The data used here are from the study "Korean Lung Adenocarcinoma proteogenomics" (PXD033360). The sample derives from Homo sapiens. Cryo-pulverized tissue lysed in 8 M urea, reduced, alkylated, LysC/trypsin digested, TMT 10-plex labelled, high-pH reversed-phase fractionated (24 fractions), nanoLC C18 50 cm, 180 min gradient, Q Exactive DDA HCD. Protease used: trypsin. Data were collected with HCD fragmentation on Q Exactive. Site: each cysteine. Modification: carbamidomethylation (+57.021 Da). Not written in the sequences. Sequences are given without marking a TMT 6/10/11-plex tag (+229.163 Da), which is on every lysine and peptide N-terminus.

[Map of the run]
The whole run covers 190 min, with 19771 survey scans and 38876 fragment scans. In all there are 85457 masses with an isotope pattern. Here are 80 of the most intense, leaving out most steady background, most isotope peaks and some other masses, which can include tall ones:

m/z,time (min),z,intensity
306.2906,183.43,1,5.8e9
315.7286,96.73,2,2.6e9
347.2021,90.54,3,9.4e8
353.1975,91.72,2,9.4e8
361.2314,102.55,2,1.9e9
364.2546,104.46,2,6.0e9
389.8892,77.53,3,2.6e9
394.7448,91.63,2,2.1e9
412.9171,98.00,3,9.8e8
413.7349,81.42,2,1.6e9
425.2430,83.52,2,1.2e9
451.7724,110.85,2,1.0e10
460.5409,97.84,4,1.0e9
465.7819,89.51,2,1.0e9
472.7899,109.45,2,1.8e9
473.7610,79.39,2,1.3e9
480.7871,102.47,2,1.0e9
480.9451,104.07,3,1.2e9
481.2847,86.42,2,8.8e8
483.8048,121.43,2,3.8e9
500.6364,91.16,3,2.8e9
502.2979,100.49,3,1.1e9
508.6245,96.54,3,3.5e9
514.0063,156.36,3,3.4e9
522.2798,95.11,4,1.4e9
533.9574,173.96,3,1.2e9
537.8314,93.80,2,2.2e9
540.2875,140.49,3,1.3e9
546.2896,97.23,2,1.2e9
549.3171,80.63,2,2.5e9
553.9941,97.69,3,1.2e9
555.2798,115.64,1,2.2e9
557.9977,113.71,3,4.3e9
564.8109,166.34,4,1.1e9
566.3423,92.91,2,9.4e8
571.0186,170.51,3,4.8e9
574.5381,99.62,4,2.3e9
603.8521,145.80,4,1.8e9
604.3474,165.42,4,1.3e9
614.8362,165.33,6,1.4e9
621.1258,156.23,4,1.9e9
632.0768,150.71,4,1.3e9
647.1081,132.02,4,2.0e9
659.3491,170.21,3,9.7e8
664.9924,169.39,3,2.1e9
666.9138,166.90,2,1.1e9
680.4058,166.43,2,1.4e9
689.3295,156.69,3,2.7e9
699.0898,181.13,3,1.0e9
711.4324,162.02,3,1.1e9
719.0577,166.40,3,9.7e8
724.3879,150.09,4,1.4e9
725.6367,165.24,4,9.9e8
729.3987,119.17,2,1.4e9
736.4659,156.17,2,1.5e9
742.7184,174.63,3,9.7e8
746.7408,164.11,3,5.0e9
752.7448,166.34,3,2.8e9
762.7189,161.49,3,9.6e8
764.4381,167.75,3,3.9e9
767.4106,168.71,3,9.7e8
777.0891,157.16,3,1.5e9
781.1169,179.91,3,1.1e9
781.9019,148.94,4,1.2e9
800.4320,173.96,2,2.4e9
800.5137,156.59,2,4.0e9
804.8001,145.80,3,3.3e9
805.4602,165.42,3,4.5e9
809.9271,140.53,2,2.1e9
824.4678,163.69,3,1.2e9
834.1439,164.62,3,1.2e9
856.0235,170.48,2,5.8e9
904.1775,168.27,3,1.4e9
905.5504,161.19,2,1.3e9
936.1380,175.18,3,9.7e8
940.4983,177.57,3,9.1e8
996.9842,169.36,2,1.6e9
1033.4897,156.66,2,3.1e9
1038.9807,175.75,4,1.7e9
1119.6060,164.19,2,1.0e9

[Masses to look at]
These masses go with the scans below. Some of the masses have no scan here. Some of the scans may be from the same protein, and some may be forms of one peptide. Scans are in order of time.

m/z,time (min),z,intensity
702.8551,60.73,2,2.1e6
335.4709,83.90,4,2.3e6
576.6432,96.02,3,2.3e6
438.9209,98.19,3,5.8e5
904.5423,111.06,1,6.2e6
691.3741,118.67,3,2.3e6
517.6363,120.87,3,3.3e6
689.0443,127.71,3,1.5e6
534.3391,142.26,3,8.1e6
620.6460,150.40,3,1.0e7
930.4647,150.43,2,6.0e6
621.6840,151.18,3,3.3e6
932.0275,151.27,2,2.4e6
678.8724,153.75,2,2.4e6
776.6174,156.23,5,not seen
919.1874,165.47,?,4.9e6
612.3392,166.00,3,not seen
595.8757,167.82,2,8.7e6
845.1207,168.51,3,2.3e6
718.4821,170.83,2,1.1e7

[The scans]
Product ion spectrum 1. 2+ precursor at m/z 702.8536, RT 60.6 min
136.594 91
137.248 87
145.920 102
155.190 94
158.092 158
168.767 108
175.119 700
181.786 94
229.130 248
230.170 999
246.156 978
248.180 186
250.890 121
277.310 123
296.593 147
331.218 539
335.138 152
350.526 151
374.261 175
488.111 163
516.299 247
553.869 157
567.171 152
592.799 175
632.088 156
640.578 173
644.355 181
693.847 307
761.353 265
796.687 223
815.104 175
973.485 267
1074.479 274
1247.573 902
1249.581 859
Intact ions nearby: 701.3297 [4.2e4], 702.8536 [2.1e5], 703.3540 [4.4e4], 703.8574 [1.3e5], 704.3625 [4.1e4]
Peptide call: TANQGNGTGEAR (confidence 80%) or something else (confidence 20%)
Protein: E3 ubiquitin-protein ligase HECTD3 (HECTD3, Q5T447), if the peptide is right
Peak labels:
158.092  y1-NH3
175.119  y1
229.130  y2-NH3
230.170  cleaved tag
246.156  y2
331.218  b1
374.261  a2
516.299  b3
644.355  b4
693.847  precursor-H2O++
761.353  y8
973.485  b8
1074.479  y11

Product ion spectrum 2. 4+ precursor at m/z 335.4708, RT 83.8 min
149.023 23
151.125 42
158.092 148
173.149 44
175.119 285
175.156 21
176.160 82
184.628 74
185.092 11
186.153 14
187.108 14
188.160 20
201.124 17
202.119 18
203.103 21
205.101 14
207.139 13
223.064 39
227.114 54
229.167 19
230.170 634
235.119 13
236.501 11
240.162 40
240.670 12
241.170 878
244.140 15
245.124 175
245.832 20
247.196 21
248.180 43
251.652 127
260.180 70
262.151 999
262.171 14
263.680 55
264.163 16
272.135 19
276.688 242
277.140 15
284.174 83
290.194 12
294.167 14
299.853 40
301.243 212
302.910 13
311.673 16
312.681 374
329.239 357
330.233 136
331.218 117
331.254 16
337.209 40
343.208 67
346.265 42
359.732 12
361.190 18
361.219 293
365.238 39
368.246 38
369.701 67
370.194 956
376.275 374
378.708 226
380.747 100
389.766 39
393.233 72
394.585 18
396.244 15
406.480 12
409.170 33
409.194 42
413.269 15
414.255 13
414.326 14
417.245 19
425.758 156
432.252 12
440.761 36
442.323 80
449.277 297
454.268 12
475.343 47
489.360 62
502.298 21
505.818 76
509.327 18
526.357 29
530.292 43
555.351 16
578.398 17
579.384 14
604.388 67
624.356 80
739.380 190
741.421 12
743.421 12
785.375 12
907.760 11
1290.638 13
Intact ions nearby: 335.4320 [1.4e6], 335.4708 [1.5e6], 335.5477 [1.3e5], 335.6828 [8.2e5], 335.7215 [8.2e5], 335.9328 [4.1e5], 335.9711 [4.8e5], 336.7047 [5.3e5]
Peptide call: VIHRDIK (confidence 50%) or VLHRDLK (confidence 30%) or VIHRDLK (confidence 15%)
Protein: Mitogen-activated protein kinase kinase kinase kinase 4 (MAP4K4, O95819) (or a close relative)
Peak labels, assuming the first:
230.170  cleaved tag
245.832  b4+++
284.174  b5+++
290.194  b3++
299.853  y5+++
301.243  a1
329.239  b1
331.218  precursor-NH3++++
359.732  b4-NH3++
368.246  b4++
376.275  y1
380.747  y4++
409.194  int HRD
414.326  a2
417.245  b5-NH3++
425.758  b5++
440.761  y5-NH3++
442.323  b2
449.277  y5++
489.360  y2
505.818  y6++
579.384  b3
604.388  y3

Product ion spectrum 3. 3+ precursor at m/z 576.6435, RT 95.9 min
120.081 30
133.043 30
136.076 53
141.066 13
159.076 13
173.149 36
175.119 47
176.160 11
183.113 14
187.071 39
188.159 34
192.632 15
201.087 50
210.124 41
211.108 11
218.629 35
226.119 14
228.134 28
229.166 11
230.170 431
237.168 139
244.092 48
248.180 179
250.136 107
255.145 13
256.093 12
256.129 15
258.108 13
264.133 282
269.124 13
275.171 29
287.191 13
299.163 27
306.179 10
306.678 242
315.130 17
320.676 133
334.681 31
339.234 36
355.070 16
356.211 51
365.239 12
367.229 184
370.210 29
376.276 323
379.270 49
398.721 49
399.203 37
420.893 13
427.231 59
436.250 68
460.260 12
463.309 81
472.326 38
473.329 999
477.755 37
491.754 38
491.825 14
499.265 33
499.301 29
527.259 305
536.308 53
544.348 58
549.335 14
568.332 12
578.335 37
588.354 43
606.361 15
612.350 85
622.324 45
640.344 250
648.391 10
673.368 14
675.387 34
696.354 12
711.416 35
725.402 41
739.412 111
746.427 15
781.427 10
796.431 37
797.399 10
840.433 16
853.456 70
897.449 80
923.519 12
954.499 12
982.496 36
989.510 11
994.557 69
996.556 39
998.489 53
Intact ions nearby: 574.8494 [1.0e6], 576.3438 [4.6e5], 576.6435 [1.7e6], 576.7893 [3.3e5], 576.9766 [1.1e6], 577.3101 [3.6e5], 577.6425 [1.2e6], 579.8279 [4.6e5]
Peptide call: HCLVGGEASDPK (confidence 99%)
Protein: Galactose-3-O-sulfotransferase 4 (GAL3ST4, Q96RP7)
Peak labels:
133.043  imm. C(cam)
141.066  int AS-H2O
159.076  int AS
187.071  int GE
201.087  int EA
230.170  cleaved tag
237.168  y2++
244.092  int GGE
258.108  int GEA
264.133  b2++
315.130  int GGEA
320.676  b3++
339.234  a1
367.229  b1
370.210  b4++
376.276  y1
398.721  b5++
427.231  b6++
473.329  y2
491.754  b7++
499.265  a2
527.259  b2
588.354  y3
612.350  a3
640.344  b3
675.387  y4
711.416  a4
739.412  b4
746.427  y5
796.431  b5
853.456  b6
954.499  a7
982.496  b7
989.510  y8

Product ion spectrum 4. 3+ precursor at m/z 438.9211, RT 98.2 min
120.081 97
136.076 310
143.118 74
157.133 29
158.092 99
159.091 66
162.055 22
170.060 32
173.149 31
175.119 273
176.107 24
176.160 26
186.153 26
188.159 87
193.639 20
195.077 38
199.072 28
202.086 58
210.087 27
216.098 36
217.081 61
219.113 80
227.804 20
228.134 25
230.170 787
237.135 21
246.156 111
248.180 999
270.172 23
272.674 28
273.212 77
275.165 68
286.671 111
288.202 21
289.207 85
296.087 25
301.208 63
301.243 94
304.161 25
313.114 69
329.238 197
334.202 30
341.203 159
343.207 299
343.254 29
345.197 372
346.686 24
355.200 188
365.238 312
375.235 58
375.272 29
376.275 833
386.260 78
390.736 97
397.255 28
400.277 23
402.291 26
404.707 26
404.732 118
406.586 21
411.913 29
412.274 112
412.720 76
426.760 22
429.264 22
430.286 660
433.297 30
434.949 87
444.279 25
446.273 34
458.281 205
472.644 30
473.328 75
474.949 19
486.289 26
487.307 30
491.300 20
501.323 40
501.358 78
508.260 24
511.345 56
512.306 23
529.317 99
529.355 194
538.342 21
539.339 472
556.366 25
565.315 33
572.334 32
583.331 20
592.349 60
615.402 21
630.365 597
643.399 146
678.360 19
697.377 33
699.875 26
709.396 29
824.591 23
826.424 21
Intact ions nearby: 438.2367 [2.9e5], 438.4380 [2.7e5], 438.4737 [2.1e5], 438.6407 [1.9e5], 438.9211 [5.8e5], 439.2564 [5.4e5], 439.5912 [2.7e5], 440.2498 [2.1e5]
Peptide call: no peptide assigned

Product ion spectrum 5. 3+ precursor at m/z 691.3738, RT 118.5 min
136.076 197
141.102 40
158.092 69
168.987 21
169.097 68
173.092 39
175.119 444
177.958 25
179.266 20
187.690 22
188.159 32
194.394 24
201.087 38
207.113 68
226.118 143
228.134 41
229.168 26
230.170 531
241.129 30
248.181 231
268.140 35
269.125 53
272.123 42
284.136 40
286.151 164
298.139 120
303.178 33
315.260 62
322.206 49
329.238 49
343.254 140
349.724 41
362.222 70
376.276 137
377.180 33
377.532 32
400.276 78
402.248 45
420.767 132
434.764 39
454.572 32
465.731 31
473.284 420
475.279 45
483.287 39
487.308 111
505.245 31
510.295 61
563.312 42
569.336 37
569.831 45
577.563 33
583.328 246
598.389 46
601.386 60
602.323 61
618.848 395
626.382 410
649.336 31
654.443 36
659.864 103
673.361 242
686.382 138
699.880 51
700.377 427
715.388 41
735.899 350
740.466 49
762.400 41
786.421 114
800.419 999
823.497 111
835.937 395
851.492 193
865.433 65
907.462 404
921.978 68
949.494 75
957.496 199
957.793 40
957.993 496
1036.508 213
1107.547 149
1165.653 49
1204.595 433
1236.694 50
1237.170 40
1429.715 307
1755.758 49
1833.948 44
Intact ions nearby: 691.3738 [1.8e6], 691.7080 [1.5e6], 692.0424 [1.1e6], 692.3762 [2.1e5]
Peptide call: LGSRPQPAEAYAEAVQR (confidence 99%)
Protein: E3 ubiquitin-protein ligase HECTD3 (HECTD3, Q5T447)
Peak labels:
136.076  imm. Y
141.102  int PA-CO
158.092  y1-NH3
169.097  int PA
173.092  int AE-CO
175.119  y1
201.087  int AE
226.118  int PQ
228.134  int VQ
230.170  cleaved tag
272.123  int AEA
286.151  y2-NH3
298.139  int PAE
303.178  y2
315.260  a1
322.206  b4++
343.254  b1
362.222  b5-NH3++
400.276  b2
402.248  y3
434.764  b6++
473.284  y4
483.287  b7++
487.308  b3
510.295  b8-NH3++
583.328  b9++
602.323  y5
618.848  b10++
626.382  b4-NH3
673.361  y6
700.377  b11++
735.899  b12++
740.466  b5
800.419  b13++
835.937  b14++
851.492  b6-NH3
865.433  y16++
907.462  y8
949.494  b16++
1036.508  y9
1107.547  y10
1165.653  b9
1204.595  y11
1236.694  b10
1429.715  y13

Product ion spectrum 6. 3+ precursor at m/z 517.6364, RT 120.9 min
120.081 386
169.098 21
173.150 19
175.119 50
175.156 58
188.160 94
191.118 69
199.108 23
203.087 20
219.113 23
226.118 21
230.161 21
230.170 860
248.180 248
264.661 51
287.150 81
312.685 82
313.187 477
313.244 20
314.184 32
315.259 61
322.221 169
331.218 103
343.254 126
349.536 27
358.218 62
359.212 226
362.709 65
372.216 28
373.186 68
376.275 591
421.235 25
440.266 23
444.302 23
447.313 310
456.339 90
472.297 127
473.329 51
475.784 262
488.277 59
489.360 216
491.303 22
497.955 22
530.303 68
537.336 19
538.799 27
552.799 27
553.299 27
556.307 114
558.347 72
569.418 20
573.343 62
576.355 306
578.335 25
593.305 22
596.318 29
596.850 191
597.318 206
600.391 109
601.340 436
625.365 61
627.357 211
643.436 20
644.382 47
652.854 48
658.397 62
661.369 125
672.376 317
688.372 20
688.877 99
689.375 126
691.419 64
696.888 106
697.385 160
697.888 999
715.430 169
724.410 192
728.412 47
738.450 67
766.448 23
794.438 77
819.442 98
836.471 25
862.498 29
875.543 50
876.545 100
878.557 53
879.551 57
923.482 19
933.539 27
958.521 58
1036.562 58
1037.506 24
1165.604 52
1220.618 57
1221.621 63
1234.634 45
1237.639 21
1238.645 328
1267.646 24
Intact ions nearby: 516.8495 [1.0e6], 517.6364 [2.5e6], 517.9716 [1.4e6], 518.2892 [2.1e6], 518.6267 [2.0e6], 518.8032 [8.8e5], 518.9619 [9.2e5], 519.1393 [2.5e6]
Peptide call: ELEAFREAK (confidence 99%)
Protein: Insulin-like growth factor 2 (IGF2, P01344)
Peak labels:
120.081  imm. F
230.170  cleaved tag
331.218  a1
358.218  y4-NH3++
359.212  b1
376.275  y1
440.266  y5++
444.302  a2
447.313  y2
472.297  b2
475.784  y6++
488.277  b6++
552.799  b7++
553.299  b7++ 13C
558.347  y3-H2O
573.343  a3
576.355  y3
596.850  y8++
601.340  b3
644.382  a4
672.376  b4
715.430  y4-NH3
819.442  b5
862.498  y5-NH3
933.539  y6-NH3
958.521  b6-NH3

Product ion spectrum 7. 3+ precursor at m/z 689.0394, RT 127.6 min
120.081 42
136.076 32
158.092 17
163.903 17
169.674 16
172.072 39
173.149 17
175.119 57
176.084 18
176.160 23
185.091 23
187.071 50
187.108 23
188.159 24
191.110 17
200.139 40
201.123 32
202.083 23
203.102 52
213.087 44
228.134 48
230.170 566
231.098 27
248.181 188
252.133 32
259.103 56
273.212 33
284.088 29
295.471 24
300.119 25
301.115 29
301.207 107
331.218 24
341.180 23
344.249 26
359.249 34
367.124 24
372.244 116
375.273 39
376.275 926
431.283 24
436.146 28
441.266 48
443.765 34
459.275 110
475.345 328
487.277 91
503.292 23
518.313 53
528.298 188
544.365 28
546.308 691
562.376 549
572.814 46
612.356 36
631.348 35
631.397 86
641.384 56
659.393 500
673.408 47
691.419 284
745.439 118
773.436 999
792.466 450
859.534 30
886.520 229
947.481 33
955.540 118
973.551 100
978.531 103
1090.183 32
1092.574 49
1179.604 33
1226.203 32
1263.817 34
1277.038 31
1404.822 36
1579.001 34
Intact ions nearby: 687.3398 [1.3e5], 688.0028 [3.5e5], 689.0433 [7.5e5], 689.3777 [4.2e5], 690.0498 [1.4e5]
Peptide call: AASSLNLSNGETESVK (confidence 90%)
Protein: Mitogen-activated protein kinase kinase kinase kinase 4 (MAP4K4, O95819)
Peak labels:
172.072  int NG
187.071  int GE
187.108  int SV
200.139  int LN-CO
201.123  int SL
202.083  int SN
203.102  int ET-CO
213.087  int ET-H2O
228.134  int LN
230.170  cleaved tag
231.098  int ET
259.103  int SNG
273.212  a1
301.115  int NGE
301.207  b1
344.249  a2
359.249  y1-NH3
372.244  b2
376.275  y1
431.283  a3
441.266  b3-H2O
459.275  b3
475.345  y2
518.313  a4
528.298  b4-H2O
544.365  y3-H2O
546.308  b4
562.376  y3
631.397  a5
641.384  b5-H2O
659.393  b5
673.408  y4-H2O
691.419  y4
745.439  a6
773.436  b6
792.466  y5
886.520  b7
955.540  b8-H2O
973.551  b8
978.531  y7
1092.574  y8
1179.604  y9

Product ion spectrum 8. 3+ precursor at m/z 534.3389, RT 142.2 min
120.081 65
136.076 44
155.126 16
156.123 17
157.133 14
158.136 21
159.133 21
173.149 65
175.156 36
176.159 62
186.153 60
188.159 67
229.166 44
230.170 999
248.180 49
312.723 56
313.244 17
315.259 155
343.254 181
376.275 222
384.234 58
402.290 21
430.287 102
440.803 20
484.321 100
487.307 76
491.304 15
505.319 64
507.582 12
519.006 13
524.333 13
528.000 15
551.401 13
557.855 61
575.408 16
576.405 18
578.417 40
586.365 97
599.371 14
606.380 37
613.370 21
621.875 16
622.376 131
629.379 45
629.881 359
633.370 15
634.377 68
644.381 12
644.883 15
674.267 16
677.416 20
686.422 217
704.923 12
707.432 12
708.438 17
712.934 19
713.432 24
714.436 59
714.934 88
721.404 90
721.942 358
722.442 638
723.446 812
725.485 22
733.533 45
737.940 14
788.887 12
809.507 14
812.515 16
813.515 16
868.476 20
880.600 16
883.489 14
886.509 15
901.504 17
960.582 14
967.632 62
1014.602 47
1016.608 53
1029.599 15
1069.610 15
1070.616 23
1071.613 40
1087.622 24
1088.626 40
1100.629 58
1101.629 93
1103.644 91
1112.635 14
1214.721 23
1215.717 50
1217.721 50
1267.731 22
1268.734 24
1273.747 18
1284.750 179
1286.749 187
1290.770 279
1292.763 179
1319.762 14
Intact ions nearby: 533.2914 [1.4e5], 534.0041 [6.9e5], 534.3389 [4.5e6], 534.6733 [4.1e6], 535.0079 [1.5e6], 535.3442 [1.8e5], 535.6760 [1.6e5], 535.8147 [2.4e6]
Peptide call: LSGFSFKK (confidence 99%)
Protein: Myristoylated alanine-rich C-kinase substrate (MARCKS, P29966)
Peak labels:
120.081  imm. F
230.170  cleaved tag
315.259  a1
343.254  b1
376.275  y1
402.290  a2
430.287  b2
440.803  y3++
484.321  y4++
487.307  b3
557.855  y5++
586.365  y6++
606.380  a4
613.370  b7++
629.881  y7++
634.377  b4
721.404  b5
733.533  y2
868.476  b6
880.600  y3
967.632  y4

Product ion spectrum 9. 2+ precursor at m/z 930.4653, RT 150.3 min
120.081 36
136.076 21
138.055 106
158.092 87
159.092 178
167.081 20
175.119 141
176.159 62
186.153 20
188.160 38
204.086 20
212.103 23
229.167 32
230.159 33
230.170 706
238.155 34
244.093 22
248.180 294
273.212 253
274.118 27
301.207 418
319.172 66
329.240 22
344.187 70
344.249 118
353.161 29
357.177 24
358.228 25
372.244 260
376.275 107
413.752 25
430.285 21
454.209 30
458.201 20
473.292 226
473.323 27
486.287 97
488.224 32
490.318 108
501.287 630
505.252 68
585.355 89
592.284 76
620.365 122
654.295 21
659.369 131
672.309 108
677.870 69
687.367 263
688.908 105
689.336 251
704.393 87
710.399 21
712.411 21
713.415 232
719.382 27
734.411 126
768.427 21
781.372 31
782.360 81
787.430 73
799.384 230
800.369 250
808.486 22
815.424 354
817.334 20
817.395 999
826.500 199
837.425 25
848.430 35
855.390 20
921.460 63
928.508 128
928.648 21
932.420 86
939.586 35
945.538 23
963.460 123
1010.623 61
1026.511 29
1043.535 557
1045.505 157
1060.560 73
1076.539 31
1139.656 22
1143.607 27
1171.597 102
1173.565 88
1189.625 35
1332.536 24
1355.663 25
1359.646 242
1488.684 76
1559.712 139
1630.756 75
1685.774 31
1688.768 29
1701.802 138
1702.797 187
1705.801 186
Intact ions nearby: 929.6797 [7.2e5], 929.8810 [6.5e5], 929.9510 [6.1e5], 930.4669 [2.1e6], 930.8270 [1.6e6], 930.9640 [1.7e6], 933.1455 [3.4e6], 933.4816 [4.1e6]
Peptide call: AAEWQLDQPSWSGR (confidence 99%)
Protein: Adaptin ear-binding coat-associated protein 2 (NECAP2, Q9NVZ3)
Peak labels:
158.092  y1-NH3
159.092  imm. W
175.119  y1
230.170  cleaved tag
244.093  int DQ
273.212  a1
274.118  int SW
301.207  b1
319.172  y3
344.249  a2
357.177  int QLD
372.244  b2
458.201  y8-NH3++
473.292  a3
488.224  y4-NH3
501.287  b3
505.252  y4
592.284  y5
659.369  a4
672.309  y6-NH3
687.367  b4
689.336  y6
787.430  a5
799.384  y7-H2O
800.369  y7-NH3
815.424  b5
817.395  y7
921.460  precursor-H2O++
928.508  b6
932.420  y8
1026.511  b7-NH3
1043.535  b7
1045.505  y9
1171.597  b8
1173.565  y10
1359.646  y11
1488.684  y12
1559.712  y13

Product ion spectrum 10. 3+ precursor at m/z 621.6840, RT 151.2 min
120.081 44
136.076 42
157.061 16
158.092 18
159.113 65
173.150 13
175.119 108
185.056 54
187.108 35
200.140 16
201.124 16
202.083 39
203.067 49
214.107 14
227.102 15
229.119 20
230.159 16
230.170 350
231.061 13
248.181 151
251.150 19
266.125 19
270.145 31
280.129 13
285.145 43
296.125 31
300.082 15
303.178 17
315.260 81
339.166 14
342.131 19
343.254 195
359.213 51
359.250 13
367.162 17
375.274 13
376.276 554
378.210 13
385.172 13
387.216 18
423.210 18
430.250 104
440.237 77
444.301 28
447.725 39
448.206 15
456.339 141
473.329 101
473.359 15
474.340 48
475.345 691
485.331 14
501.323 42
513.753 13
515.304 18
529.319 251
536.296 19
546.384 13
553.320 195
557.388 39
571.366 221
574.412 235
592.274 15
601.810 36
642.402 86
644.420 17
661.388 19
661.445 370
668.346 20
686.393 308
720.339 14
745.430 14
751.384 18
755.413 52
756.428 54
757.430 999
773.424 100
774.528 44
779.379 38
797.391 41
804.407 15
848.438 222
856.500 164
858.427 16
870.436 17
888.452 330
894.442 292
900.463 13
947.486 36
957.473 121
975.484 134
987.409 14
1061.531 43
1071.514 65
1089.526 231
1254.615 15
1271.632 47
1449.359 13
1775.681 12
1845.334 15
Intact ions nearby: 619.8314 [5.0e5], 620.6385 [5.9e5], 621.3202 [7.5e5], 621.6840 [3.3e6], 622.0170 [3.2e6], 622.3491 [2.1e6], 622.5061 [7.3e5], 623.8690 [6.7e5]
Peptide call: IIDDSDSNLSVVK (confidence 55%) or ILDDSDSNLSVVK (confidence 35%)
Protein: E3 SUMO-protein ligase RanBP2 (RANBP2, P49792) (or a close relative)
Peak labels, assuming the first:
159.113  int SV-CO
185.056  int DS-H2O
187.108  int SV
201.124  int LS
202.083  int SN
203.067  int DS
229.119  int ID
230.170  cleaved tag
231.061  int DD
315.260  a1
343.254  b1
359.250  y1-NH3
376.276  y1
456.339  b2
475.345  y2
557.388  y3-NH3
571.366  b3
574.412  y3
644.420  y4-NH3
661.445  y4
686.393  b4
745.430  a5
755.413  b5-H2O
773.424  b5
774.528  y5
870.436  b6-H2O
888.452  b6
947.486  a7
957.473  b7-H2O
975.484  b7
1061.531  a8
1071.514  b8-H2O
1089.526  b8
1271.632  b10-H2O

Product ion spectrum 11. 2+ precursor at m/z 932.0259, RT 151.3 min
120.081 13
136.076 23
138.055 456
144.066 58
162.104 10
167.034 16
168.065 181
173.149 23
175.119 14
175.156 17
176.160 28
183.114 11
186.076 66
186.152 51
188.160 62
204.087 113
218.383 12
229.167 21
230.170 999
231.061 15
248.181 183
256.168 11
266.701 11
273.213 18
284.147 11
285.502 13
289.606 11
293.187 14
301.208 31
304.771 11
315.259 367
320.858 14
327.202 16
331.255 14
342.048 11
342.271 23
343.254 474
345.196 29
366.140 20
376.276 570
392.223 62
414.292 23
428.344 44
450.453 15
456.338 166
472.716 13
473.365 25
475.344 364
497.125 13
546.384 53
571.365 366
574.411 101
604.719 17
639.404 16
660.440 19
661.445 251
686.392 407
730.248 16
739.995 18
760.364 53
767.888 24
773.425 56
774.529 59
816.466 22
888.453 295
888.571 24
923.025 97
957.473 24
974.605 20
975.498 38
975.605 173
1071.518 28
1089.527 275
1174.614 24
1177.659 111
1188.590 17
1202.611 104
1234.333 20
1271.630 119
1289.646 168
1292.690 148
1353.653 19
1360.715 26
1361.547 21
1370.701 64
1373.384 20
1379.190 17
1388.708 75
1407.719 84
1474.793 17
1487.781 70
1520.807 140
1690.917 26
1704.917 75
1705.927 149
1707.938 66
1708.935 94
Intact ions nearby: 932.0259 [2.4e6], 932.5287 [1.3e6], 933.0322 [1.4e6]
Peptide call: IIDDSDSNLSVVK (confidence 60%) or ILDDSDSNLSVVK (confidence 35%)
Protein: E3 SUMO-protein ligase RanBP2 (RANBP2, P49792) (or a close relative)
Peak labels, assuming the first:
230.170  cleaved tag
231.061  int DD
315.259  a1
343.254  b1
376.276  y1
428.344  a2
456.338  b2
475.344  y2
571.365  b3
574.411  y3
661.445  y4
686.392  b4
773.425  b5
774.529  y5
888.453  b6
888.571  y6
923.025  precursor-H2O++
957.473  b7-H2O
975.605  y7
1071.518  b8-H2O
1089.527  b8
1174.614  a9
1177.659  y9
1202.611  b9
1271.630  b10-H2O
1289.646  b10
1292.690  y10
1360.715  a11
1370.701  b11-H2O
1388.708  b11
1407.719  y11
1487.781  b12
1520.807  y12

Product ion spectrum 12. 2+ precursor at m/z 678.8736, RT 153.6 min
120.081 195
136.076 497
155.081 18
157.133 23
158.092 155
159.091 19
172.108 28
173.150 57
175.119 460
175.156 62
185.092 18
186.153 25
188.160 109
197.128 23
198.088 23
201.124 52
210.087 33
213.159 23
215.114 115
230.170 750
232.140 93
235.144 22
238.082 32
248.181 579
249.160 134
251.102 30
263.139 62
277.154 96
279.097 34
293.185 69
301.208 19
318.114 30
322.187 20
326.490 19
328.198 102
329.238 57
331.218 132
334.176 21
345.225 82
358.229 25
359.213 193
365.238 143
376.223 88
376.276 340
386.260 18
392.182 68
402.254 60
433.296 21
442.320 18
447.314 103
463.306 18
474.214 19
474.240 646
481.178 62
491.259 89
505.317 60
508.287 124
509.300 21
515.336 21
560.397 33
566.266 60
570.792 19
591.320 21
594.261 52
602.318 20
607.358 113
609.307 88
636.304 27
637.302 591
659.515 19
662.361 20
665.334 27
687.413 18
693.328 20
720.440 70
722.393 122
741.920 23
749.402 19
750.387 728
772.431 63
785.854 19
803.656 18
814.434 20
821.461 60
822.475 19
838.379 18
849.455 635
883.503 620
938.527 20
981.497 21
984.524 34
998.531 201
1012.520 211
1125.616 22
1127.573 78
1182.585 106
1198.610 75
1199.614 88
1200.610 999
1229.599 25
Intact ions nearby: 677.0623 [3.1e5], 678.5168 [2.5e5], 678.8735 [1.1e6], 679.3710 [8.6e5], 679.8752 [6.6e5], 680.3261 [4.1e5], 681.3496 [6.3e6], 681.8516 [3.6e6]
Peptide call: EDYIVYLGR (confidence 99%)
Protein: Urokinase-type plasminogen activator (PLAU, P00749)
Peak labels:
136.076  imm. Y
158.092  y1-NH3
175.119  y1
213.159  int IV
215.114  y2-NH3
230.170  cleaved tag
232.140  y2
235.144  int VY-CO
249.160  int YI-CO
251.102  int DY-CO
263.139  int VY
277.154  int YI
279.097  int DY
328.198  y3-NH3
331.218  a1
334.176  int YLG
345.225  y3
359.213  b1
376.223  int YIV
392.182  int DYI
474.240  b2
491.259  y4-NH3
508.287  y4
607.358  y5
609.307  a3
637.302  b3
720.440  y6
722.393  a4
750.387  b4
821.461  a5
849.455  b5
883.503  y7
981.497  y8-NH3
984.524  a6
998.531  y8
1012.520  b6

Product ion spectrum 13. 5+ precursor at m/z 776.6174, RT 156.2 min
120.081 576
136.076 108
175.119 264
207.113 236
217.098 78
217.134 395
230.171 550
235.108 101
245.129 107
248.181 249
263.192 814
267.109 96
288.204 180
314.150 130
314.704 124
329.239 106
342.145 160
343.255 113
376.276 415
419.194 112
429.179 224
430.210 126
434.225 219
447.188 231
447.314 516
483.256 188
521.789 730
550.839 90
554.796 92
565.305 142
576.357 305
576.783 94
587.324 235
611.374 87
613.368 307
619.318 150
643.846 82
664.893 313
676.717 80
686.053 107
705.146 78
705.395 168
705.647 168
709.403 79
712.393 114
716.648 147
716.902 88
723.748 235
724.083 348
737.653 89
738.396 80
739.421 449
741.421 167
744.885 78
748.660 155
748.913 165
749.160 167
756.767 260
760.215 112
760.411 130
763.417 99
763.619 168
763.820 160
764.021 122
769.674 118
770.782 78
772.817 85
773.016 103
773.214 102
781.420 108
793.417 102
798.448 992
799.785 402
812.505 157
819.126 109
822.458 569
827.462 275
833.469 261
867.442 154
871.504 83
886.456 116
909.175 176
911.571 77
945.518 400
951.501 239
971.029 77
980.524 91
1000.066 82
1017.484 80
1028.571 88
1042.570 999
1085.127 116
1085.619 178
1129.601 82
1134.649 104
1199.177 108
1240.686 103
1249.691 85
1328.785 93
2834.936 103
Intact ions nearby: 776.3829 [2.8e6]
Peptide call: LERPVIYIDQTRENVLVETLNHEM[Oxidation]YEAK with an M+2 precursor (confidence 90%) or LERPVIYIDQTRENVLVETLN[Deamidated]HEM[Oxidation]YEAK with an M+1 precursor (confidence 5%)
Protein: Amine oxidase [flavin-containing] B (MAOB, P27338)
Peak labels, assuming the first:
136.076  imm. Y
230.171  cleaved tag
314.704  b3++
343.255  b1
376.276  y1
447.314  y2
550.839  b7++
576.357  y3
576.783  y7++
611.374  b3-NH3
664.893  b9++
686.053  b15+++
723.748  b16+++
724.083  b16+++ 13C
739.421  y4
756.767  b17+++
763.417  precursor-CH4SO^5
763.619  precursor-CH4SO^5 13C
763.820  precursor-CH4SO^5 13C2
764.021  precursor-CH4SO^5 13C3
772.817  precursor-NH3^5
773.016  precursor-NH3^5 13C
773.214  precursor-NH3^5 13C2
799.785  b18+++
822.458  y5-CH4SO
833.469  b19+++
886.456  y5
909.175  b21+++
951.501  y6-CH4SO
1028.571  b15++
1085.127  b16++
1134.649  b17++
1199.177  b18++
1240.686  b19-H2O++
1249.691  b19++
1328.785  b9

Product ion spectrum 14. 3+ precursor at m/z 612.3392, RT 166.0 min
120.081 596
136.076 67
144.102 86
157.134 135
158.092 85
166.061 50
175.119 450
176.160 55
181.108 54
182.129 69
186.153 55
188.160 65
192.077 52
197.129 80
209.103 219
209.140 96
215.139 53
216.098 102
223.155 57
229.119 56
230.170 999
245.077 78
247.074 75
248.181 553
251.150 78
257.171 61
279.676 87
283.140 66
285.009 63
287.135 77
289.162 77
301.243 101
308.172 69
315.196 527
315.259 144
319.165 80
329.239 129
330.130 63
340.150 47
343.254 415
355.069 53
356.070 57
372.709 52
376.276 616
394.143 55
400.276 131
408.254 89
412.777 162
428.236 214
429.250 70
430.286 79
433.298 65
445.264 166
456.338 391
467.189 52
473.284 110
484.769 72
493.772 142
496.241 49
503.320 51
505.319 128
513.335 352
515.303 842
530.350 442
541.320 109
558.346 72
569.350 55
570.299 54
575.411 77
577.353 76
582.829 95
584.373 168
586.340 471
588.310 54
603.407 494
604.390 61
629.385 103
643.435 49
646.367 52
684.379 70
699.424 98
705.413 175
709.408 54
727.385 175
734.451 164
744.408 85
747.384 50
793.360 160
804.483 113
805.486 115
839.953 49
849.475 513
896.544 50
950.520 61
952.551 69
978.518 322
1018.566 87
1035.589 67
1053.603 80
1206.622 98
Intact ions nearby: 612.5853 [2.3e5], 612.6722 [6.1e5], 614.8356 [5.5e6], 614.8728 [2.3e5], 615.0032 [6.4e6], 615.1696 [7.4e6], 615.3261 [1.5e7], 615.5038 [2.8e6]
Peptide call: IIFMDEIDAIGGRR (confidence 99%)
Protein: 26S proteasome regulatory subunit 10B (PSMC6, P62333)
Peak labels:
120.081  imm. F
158.092  y1-NH3
175.119  y1
230.170  cleaved tag
279.676  y5++
315.196  y6++
315.259  a1
343.254  b1
372.709  y7++
394.143  int FMD
428.236  y4-NH3
429.250  y8++
445.264  y4
456.338  b2
484.769  y9-H2O++
493.772  y9++
541.320  y5-NH3
558.346  y5
575.411  a3
603.407  b3
629.385  y6
727.385  y7-NH3
734.451  b4
744.408  y7
849.475  b5
950.520  a6
978.518  b6
1206.622  b8

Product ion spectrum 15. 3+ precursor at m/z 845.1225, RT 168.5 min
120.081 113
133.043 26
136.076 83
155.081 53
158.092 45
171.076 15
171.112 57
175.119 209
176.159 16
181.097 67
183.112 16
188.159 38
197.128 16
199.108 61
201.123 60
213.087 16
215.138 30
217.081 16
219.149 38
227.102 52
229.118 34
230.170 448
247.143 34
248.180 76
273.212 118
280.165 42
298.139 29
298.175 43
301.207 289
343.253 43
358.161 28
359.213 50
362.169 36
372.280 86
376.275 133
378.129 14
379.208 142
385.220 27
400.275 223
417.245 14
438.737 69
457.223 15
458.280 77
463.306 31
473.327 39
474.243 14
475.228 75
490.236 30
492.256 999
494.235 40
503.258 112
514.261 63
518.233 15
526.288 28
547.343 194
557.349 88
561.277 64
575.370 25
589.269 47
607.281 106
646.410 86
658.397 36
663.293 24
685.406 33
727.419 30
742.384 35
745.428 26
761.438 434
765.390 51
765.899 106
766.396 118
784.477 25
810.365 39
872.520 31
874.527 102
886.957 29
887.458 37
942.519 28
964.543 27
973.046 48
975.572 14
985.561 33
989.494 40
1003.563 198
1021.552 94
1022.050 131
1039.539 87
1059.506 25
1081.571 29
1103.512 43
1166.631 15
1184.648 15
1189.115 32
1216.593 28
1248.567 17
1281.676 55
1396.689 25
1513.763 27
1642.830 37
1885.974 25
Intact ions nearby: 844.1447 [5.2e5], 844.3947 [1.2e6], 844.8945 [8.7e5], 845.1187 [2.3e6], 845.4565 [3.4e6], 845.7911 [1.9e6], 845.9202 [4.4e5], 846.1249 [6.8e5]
Peptide call: AVFVDLEPTVIDEIRN[Deamidated]GPYR (confidence 90%)
Protein: Tubulin alpha-4A chain (TUBA4A, P68366)
Peak labels:
120.081  imm. F
136.076  imm. Y
155.081  int GP
158.092  y1-NH3
171.112  int PT-CO
175.119  y1
181.097  int PT-H2O
183.112  int TV-H2O
199.108  int PT
201.123  int TV
219.149  int VF-CO
227.102  int EP
229.118  int DL
230.170  cleaved tag
247.143  int VF
273.212  a1
280.165  int PTV-H2O
298.175  int PTV
301.207  b1
358.161  int DLE
362.169  int FVD
372.280  a2
385.220  int IRN[Deamidated]
400.275  b2
438.737  y7++
474.243  y4-H2O
475.228  y4-NH3
492.256  y4
503.258  y8++
514.261  int DEIR
526.288  int PTVID
547.343  b3
607.281  y5
646.410  b4
761.438  b5
765.899  y13++
766.396  y13++ 13C
874.527  b6
886.957  y15++
887.458  y15++ 13C
975.572  a7
985.561  b7-H2O
1003.563  b7
1021.552  b16++
1022.050  b16++ 13C
1103.512  y9-NH3
1216.593  y10-NH3
1513.763  y13-NH3

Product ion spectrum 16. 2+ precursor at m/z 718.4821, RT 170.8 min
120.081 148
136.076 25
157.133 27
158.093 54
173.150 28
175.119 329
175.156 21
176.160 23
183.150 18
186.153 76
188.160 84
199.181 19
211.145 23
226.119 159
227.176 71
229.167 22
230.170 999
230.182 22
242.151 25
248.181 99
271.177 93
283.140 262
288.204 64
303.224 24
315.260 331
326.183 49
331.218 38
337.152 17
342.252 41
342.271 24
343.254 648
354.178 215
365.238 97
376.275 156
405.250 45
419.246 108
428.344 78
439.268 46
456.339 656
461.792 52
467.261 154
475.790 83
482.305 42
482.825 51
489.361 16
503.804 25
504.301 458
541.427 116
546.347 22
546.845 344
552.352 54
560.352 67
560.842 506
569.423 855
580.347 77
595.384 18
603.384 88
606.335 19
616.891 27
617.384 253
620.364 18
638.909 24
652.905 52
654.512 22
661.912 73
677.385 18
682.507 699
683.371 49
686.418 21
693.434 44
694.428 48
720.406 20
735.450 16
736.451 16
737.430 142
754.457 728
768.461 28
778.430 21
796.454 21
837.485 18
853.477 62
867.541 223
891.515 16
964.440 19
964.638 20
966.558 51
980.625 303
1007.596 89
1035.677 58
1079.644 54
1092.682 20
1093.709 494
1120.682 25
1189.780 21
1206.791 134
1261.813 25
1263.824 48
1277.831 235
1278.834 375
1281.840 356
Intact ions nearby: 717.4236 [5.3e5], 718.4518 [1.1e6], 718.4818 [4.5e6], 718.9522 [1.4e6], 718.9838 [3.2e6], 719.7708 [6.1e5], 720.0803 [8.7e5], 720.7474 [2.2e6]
Peptide call: LLLIPQGAILR (confidence 99%)
Protein: YEATS domain-containing protein 2 (YEATS2, Q9ULM3)
Peak labels:
158.093  y1-NH3
175.119  y1
183.150  int IP-CO
199.181  int LL-CO
211.145  int IP
226.119  int PQ
227.176  int LL
230.170  cleaved tag
242.151  int GAI
271.177  y2-NH3
283.140  int PQG
288.204  y2
315.260  a1
343.254  b1
354.178  int PQGA
428.344  a2
456.339  b2
467.261  int PQGAI
482.305  y9-NH3++
541.427  a3
569.423  b3
580.347  int PQGAIL
654.512  a4
682.507  b4
737.430  y7-NH3
754.457  y7
867.541  y8
964.638  b7
980.625  y9
1035.677  b8
1093.709  y10

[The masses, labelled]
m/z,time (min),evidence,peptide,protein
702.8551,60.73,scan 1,TANQGNGTGEAR (uncertain),"HECTD3, if the peptide is right"
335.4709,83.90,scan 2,VIHRDIK (I or L uncertain),MAP4K4 (or a close relative)
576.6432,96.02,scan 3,HCLVGGEASDPK,GAL3ST4
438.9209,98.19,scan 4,unknown,-
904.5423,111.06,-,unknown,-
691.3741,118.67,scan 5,LGSRPQPAEAYAEAVQR,HECTD3
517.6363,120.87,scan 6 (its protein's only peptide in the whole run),ELEAFREAK,IGF2 (rests on one peptide)
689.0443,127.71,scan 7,AASSLNLSNGETESVK,MAP4K4
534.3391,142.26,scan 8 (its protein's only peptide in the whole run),LSGFSFKK,MARCKS (rests on one peptide)
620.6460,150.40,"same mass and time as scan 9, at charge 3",AAEWQLDQPSWSGR,NECAP2
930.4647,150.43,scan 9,AAEWQLDQPSWSGR,NECAP2
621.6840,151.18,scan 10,IIDDSDSNLSVVK (I or L uncertain),RANBP2 (or a close relative)
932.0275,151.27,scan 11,IIDDSDSNLSVVK (I or L uncertain),RANBP2 (or a close relative)
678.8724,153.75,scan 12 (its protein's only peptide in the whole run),EDYIVYLGR,PLAU (rests on one peptide)
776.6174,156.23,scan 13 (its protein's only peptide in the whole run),LERPVIYIDQTRENVLVETLNHEM[Oxidation]YEAK with an M+2 precursor,MAOB (rests on one peptide)
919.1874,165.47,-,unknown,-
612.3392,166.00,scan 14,IIFMDEIDAIGGRR,PSMC6
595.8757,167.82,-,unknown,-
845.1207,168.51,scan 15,AVFVDLEPTVIDEIRN[Deamidated]GPYR,TUBA4A
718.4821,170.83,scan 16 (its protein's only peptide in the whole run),LLLIPQGAILR,YEATS2 (rests on one peptide)

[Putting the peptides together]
- Scans 2 and 7: 2 peptides of Mitogen-activated protein kinase kinase kinase kinase 4 (MAP4K4, O95819). These scans cover residues 149-155 and 798-813 of its 1239 residues. 1 of the peptides could also come from a close relative.